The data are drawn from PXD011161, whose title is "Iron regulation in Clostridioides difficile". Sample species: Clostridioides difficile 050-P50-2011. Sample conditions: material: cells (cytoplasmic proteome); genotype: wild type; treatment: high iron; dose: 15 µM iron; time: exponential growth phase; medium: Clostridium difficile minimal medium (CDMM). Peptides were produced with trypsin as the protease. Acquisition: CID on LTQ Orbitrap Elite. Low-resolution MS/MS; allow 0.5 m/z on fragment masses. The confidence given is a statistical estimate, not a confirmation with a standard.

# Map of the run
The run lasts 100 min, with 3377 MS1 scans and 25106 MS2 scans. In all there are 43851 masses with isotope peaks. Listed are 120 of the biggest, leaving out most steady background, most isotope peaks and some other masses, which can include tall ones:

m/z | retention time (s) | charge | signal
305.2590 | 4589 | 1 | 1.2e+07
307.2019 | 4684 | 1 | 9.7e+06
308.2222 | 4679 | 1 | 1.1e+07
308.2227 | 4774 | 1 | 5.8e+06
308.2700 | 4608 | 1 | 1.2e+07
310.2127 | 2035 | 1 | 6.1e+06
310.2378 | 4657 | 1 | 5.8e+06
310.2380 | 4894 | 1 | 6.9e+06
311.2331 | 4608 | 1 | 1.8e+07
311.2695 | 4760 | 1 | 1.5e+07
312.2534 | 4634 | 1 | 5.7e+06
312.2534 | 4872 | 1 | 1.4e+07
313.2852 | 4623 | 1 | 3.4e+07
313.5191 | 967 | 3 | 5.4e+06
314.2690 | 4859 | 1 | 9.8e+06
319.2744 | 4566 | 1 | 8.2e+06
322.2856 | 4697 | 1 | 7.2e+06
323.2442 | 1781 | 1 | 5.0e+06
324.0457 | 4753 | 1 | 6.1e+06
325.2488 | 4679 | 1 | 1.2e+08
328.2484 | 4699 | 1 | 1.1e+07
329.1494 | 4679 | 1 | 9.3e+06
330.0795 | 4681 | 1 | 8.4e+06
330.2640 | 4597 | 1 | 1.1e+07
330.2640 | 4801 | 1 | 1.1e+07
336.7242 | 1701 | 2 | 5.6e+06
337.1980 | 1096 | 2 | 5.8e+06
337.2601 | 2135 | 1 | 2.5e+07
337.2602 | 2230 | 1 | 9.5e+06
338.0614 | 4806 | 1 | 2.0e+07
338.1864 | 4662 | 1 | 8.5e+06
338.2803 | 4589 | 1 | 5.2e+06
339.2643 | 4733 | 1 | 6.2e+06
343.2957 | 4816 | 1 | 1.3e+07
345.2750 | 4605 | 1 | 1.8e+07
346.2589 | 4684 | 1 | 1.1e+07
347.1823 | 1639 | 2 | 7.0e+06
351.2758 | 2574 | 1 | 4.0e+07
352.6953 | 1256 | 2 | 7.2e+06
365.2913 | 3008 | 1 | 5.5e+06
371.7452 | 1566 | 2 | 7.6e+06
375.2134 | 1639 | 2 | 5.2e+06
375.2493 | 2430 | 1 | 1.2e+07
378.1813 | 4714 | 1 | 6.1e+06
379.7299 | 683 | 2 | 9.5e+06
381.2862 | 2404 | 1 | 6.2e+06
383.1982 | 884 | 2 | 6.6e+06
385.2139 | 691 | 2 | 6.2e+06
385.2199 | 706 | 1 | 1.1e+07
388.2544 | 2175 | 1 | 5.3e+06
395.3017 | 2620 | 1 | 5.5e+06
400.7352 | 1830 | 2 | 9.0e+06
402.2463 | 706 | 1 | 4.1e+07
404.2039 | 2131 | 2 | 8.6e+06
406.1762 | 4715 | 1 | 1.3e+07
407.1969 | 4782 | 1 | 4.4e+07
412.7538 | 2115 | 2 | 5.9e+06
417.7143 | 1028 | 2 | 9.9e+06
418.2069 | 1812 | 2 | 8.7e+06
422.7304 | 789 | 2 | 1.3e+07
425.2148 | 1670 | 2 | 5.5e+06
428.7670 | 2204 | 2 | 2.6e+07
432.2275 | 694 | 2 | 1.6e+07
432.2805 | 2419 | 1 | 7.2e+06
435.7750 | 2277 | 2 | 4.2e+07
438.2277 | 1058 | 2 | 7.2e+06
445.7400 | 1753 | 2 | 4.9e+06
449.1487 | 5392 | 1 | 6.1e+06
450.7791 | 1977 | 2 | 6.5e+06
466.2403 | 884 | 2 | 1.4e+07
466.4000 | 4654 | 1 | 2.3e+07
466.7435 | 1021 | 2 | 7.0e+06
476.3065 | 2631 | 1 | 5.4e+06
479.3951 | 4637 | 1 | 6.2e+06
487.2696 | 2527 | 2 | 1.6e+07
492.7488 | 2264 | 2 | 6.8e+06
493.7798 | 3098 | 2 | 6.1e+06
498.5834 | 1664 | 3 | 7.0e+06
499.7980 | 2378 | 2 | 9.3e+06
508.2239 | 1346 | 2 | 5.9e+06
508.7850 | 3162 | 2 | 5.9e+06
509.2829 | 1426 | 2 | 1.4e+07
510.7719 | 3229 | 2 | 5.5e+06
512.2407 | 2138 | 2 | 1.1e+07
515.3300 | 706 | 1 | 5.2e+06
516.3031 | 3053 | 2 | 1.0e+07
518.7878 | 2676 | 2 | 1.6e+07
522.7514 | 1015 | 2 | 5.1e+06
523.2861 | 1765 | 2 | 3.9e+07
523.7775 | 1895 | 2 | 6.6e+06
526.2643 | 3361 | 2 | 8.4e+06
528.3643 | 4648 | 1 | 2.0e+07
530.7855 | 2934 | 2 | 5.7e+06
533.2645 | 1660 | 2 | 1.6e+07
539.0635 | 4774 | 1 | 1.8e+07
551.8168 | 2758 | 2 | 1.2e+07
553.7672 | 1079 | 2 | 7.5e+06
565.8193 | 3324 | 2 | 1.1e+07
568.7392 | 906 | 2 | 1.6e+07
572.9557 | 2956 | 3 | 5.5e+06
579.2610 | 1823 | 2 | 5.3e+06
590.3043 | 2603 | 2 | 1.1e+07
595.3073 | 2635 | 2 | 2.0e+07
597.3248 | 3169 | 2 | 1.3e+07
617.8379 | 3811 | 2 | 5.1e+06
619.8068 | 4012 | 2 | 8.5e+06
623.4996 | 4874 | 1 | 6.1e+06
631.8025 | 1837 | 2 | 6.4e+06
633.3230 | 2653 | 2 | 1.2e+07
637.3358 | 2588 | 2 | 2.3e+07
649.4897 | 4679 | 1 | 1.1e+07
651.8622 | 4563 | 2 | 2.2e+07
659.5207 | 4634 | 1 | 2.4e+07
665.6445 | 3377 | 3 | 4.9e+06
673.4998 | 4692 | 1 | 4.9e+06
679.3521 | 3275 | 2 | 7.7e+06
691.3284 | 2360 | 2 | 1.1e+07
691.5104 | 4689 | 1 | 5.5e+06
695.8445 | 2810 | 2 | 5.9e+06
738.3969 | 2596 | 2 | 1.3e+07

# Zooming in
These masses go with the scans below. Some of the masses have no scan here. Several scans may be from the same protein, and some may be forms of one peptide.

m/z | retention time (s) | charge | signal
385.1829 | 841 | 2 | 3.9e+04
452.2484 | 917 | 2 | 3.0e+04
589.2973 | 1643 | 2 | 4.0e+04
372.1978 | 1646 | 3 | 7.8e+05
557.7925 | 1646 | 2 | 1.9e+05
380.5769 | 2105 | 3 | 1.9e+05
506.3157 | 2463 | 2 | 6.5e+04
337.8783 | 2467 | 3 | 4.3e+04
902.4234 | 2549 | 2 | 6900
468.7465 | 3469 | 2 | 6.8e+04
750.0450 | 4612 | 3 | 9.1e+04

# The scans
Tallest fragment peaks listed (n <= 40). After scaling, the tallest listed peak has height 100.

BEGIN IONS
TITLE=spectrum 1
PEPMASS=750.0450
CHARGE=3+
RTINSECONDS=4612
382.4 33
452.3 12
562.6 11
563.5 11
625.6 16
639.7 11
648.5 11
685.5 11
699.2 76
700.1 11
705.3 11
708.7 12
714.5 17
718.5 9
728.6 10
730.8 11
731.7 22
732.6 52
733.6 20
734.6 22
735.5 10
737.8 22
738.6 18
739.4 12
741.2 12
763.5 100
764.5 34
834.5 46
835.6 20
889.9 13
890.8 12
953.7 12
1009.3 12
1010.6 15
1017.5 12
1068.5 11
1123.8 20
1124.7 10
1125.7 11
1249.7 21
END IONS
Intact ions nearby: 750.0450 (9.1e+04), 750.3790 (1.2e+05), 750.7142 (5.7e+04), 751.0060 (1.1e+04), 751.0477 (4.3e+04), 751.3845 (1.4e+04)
Call: ITDFFDTLGIGSFAPTIAM[Oxidation]SK
Certainty: 0.99
Source protein: Probable membrane transporter protein (SAMEA1710456_01502, A0AAX3GYX8)
Assignments: y7^2+ (382.4) | y4 (452.3) | b10^2+ (562.6) | b12-18^2+ (625.6) | y13^2+ or y6-18 (648.5) | b13-18^2+ (699.2) | y14^2+ (705.3) | b14-18^2+ (734.6) | y7 (763.5) | y7 M+1 (764.5) | y8 (834.5) | y8 M+1 (835.6) | b9 (1010.6) | y19^2+ (1017.5) | y20^2+ or y10 (1068.5) | b10 (1123.8) | b10 M+1 (1124.7) | y11 (1125.7) | b12-18 (1249.7)

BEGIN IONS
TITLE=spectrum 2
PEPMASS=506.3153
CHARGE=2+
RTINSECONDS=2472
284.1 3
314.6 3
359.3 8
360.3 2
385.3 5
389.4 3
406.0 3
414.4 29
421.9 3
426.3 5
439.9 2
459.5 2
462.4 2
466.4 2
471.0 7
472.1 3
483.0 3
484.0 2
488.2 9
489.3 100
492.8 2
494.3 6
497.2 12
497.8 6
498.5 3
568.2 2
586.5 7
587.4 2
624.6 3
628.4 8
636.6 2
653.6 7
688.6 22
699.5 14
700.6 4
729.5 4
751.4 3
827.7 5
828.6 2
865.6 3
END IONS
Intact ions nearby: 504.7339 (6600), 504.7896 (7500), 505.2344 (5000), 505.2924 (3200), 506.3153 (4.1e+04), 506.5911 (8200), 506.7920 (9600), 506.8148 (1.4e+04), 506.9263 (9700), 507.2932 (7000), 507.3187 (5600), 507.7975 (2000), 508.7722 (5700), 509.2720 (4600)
Call: ALKLNIPDK
Certainty: 0.99
Source protein: Probable membrane transporter protein (SAMEA1710456_01502, A0AAX3GYX8)
Assignments: y3 (359.3) | y3 M+1 (360.3) | y7^2+ (414.4) | b4 (426.3) | precursor-18^2+ (497.2) | y5 (586.5) | y5 M+1 (587.4) | b6-17 (636.6) | b6 (653.6) | y6 (699.5) | y6 M+1 (700.6) | y7 (827.7) | y7 M+1 (828.6) | b8 (865.6)

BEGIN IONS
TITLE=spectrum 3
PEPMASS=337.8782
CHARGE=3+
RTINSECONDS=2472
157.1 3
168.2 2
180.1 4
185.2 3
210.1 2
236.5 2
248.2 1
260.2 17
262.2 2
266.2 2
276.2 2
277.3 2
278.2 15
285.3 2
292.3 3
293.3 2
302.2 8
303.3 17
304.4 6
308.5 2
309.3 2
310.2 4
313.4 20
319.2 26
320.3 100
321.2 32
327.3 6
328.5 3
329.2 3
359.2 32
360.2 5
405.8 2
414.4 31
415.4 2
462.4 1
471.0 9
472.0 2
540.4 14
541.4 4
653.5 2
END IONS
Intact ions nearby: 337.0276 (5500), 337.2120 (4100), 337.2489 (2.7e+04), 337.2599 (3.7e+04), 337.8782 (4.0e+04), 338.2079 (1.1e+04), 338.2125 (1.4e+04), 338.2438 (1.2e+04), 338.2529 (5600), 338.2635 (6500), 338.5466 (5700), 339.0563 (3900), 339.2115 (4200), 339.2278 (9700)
The same neutral mass as scan 2, at another charge and at about the same time. Shared peaks include that scan's b6, y3 and y7^2+.
Call: ALKLNIPDK
Certainty: 0.99
Source protein: Probable membrane transporter protein (SAMEA1710456_01502, A0AAX3GYX8)
Assignments: y3^2+ (180.1) | b2 (185.2) | b3 (313.4) | b6^2+ (327.3) | y3 (359.2) | y3 M+1 (360.2) | y7^2+ (414.4) | y8^2+ (471.0) | b5 (540.4) | b5 M+1 (541.4) | b6 (653.5)

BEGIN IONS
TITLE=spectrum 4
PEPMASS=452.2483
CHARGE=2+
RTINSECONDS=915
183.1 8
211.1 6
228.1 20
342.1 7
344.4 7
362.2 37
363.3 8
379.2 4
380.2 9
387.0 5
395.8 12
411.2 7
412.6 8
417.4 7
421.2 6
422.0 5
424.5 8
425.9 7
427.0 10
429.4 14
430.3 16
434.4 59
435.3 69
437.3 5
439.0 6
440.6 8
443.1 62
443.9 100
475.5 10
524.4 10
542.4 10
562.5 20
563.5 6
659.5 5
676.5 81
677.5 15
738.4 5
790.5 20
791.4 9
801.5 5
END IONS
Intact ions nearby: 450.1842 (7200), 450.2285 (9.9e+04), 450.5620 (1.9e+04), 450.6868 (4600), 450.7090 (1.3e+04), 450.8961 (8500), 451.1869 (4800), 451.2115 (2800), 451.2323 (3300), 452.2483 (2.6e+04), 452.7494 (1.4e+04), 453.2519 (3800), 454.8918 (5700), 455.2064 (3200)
Call: LNNSISQK
Certainty: 0.99
Source protein: Putative ATP synthase F0, A subunit (BN1096_560300, A0A069A7T6)
Assignments: b2-17 (211.1) | b2 (228.1) | b3 (342.1) | y3-18 (344.4) | y3 (362.2) | y3 M+1 (363.3) | y7^2+ (395.8) | b4-18 (411.2) | b4 (429.4) | precursor-18^2+ (443.1) | y4 (475.5) | b5-18 (524.4) | b5 (542.4) | y5 (562.5) | y5 M+1 (563.5) | y6-17 (659.5) | y6 (676.5) | y6 M+1 (677.5) | y7 (790.5) | y7 M+1 (791.4)

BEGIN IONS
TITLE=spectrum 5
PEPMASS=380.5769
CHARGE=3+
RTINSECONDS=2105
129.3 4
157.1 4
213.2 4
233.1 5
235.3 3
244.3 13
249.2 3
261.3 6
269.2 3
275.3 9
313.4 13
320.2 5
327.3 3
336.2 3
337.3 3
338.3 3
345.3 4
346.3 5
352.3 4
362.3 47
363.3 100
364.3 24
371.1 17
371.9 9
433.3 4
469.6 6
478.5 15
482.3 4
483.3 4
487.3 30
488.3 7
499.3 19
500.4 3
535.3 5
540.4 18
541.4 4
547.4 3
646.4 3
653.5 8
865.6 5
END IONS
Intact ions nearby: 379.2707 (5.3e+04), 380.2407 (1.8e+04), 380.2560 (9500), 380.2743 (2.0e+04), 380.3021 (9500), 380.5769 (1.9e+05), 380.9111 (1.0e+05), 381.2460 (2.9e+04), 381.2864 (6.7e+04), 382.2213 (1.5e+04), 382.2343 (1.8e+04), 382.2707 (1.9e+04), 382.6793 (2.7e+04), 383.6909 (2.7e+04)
Against scan 2, this peptide measures about 128.09 Da heavier. The peaks in common include scan 2's b6 and b8. Shifted by that mass, divided by the ion's charge: that scan's y3 to 487.3 (y4 here), y7^2+ to 478.5 (y8^2+ here).
Call: ALKLNIPDKK
Certainty: 0.99
Source protein: Probable membrane transporter protein (SAMEA1710456_01502, A0AAX3GYX8)
Assignments: y4^2+ (244.3) | y2 (275.3) | b3 (313.4) | b6^2+ (327.3) | b8^2+ (433.3) | y8^2+ (478.5) | y4 (487.3) | b5 (540.4) | b5 M+1 (541.4) | b6 (653.5) | b8 (865.6)

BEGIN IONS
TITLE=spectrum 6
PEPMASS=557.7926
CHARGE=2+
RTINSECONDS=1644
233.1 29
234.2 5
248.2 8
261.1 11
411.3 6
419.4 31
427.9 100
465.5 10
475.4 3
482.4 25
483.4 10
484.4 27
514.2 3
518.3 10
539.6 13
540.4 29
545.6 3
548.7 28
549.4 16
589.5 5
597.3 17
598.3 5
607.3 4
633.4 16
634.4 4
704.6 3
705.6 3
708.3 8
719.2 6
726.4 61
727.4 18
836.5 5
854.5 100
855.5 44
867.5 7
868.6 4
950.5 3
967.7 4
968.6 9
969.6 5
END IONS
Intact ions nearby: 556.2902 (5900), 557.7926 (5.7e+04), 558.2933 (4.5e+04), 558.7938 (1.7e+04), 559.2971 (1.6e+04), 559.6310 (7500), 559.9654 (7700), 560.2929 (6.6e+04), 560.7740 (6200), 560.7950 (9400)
Call: FIKEDAYTK
Certainty: 0.99
Source protein: Probable membrane transporter protein (SAMEA1710456_01502, A0AAX3GYX8)
Assignments: a2 (233.1) | y2 (248.2) | b2 (261.1) | y3 (411.3) | y7^2+ (427.9) | y8-18^2+ (475.4) | y4 (482.4) | y4 M+1 (483.4) | y8^2+ (484.4) | b4 (518.3) | precursor-18^2+ (548.7) | y5 (597.3) | y5 M+1 (598.3) | b5 (633.4) | b5 M+1 (634.4) | b6 (704.6) | y6-18 (708.3) | y6 (726.4) | y6 M+1 (727.4) | y7-18 (836.5) | y7 (854.5) | y7 M+1 (855.5) | b7 (867.5) | b7 M+1 (868.6) | b8 (968.6) | b8 M+1 (969.6)

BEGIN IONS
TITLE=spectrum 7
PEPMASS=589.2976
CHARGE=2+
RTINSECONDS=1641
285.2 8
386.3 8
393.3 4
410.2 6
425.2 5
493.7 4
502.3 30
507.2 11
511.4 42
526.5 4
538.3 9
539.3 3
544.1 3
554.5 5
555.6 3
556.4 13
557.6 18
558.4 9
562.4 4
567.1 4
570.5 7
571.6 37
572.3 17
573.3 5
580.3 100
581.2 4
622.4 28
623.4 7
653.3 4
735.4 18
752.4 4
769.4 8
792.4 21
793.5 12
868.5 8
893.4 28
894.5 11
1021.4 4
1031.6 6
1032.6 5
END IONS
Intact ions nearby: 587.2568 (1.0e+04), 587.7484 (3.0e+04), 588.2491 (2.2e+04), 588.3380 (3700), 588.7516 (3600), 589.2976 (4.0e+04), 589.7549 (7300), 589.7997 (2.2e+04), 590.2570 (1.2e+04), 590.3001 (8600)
Call: GVQTGIDNM[Oxidation]VK
Certainty: 0.99
Source protein: Putative ATP synthase F0, A subunit (BN1096_560300, A0A069A7T6)
Assignments: b3 (285.2) | b4 (386.3) | y3 (393.3) | b5-18 (425.2) | y9-18^2+ (502.3) | y4 (507.2) | y9^2+ (511.4) | b6-18 (538.3) | b6 (556.4) | precursor-18^2+ (580.3) | y5 (622.4) | y5 M+1 (623.4) | b7-18 (653.3) | y6 (735.4) | y7 (792.4) | y7 M+1 (793.5) | y8 (893.4) | y8 M+1 (894.5) | b10 (1031.6)

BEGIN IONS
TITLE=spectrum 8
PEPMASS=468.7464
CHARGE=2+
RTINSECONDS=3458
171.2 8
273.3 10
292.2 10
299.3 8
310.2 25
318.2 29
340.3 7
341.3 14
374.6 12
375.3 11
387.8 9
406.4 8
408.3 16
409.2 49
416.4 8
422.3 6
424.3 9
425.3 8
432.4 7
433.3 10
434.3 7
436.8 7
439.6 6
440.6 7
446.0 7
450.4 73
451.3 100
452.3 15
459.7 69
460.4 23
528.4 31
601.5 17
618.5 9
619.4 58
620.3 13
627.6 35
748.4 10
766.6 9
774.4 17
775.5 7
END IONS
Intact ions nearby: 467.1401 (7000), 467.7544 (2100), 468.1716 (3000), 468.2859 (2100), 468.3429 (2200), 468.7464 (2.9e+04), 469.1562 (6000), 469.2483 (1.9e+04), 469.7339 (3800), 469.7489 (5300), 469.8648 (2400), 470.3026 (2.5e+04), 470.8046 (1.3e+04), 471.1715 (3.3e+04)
Call: VAFPIVM[Oxidation]GS
Certainty: 0.99
Source protein: Probable membrane transporter protein (SAMEA1710456_01502, A0AAX3GYX8)
Assignments: b2 (171.2) | y3-18 (292.2) | y3 (310.2) | b3 (318.2) | y4 (409.2) | precursor-18^2+ (459.7) | b5 (528.4) | y6 (619.4) | y6 M+1 (620.3) | b6 (627.6) | y7-18 (748.4) | y7 (766.6) | b7 (774.4) | b7 M+1 (775.5)

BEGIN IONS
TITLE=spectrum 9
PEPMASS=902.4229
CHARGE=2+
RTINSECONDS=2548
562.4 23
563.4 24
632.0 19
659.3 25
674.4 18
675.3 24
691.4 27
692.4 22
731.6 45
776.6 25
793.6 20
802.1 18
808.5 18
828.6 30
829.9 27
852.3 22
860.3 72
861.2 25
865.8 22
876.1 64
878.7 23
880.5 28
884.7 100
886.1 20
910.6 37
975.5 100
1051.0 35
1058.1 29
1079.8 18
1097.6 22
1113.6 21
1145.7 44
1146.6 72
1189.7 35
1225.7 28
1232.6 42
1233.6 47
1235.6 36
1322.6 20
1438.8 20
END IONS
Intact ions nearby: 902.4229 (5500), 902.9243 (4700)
Call: GIDGTQSGINGIEDGENK
Certainty: 0.90
Source protein: Putative ATP synthase F0, A subunit (BN1096_560300, A0A069A7T6)
Assignments: y5 (562.4) | b7 (659.3) | y6-17 (674.4) | y6 (691.4) | y14^2+ (731.6) | y16-18^2+ (808.5) | y9 (975.5) | b12 (1113.6) | y11 (1145.7) | b13-17 (1225.7) | y12 (1232.6)

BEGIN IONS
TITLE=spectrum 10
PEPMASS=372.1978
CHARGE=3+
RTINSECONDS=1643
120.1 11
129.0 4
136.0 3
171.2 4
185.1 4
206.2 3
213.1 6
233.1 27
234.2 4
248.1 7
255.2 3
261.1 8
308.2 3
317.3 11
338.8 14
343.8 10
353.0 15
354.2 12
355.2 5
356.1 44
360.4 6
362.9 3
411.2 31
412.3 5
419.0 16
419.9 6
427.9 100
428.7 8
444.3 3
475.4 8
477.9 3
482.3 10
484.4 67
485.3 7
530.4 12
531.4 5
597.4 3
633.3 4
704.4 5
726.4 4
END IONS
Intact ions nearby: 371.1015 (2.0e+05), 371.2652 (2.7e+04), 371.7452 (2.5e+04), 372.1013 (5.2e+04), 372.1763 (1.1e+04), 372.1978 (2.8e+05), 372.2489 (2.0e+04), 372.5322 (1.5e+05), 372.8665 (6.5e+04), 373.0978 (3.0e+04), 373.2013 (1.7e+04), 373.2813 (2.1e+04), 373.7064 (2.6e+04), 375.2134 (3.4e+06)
The same neutral mass as scan 6, at another charge and at about the same time. Shared peaks include that scan's b6, y2, y3, y4, y5, y6, y7^2+ and y8^2+.
Call: FIKEDAYTK
Certainty: 0.99
Source protein: Probable membrane transporter protein (SAMEA1710456_01502, A0AAX3GYX8)
Assignments: imm F (120.1) | y1-18 (129.0) | imm Y (136.0) | y3^2+ (206.2) | y2 (248.1) | b2 (261.1) | b5^2+ (317.3) | b6-18^2+ (343.8) | b6^2+ (353.0) | y3 (411.2) | y3 M+1 (412.3) | y7-18^2+ (419.0) | y7^2+ (427.9) | y4 (482.3) | y8^2+ (484.4) | y5 (597.4) | b5 (633.3) | b6 (704.4) | y6 (726.4)

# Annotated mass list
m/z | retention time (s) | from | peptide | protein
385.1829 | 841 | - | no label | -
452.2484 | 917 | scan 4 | LNNSISQK | Putative ATP synthase F0, A subunit (A0A069A7T6)
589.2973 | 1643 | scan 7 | GVQTGIDNM[Oxidation]VK | Putative ATP synthase F0, A subunit (A0A069A7T6)
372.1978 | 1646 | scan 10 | FIKEDAYTK | Probable membrane transporter protein (A0AAX3GYX8)
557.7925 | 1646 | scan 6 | FIKEDAYTK | Probable membrane transporter protein (A0AAX3GYX8)
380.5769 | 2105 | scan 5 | ALKLNIPDKK | Probable membrane transporter protein (A0AAX3GYX8)
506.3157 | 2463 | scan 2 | ALKLNIPDK | Probable membrane transporter protein (A0AAX3GYX8)
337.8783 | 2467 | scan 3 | ALKLNIPDK | Probable membrane transporter protein (A0AAX3GYX8)
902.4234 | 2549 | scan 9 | GIDGTQSGINGIEDGENK | Putative ATP synthase F0, A subunit (A0A069A7T6)
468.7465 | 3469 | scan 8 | VAFPIVM[Oxidation]GS | Probable membrane transporter protein (A0AAX3GYX8)
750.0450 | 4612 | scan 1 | ITDFFDTLGIGSFAPTIAM[Oxidation]SK | Probable membrane transporter protein (A0AAX3GYX8)

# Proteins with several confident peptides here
- Scans 1, 2, 3, 5, 6, 8 and 10: 5 peptides of Probable membrane transporter protein (SAMEA1710456_01502, A0AAX3GYX8). These scans cover residues 47-77, 210-218 and 230-238 of its 293 residues.
- Scans 4, 7 and 9: 3 peptides of Putative ATP synthase F0, A subunit (BN1096_560300, A0A069A7T6). These scans cover residues 552-569, 576-586 and 735-742 of its 834 residues.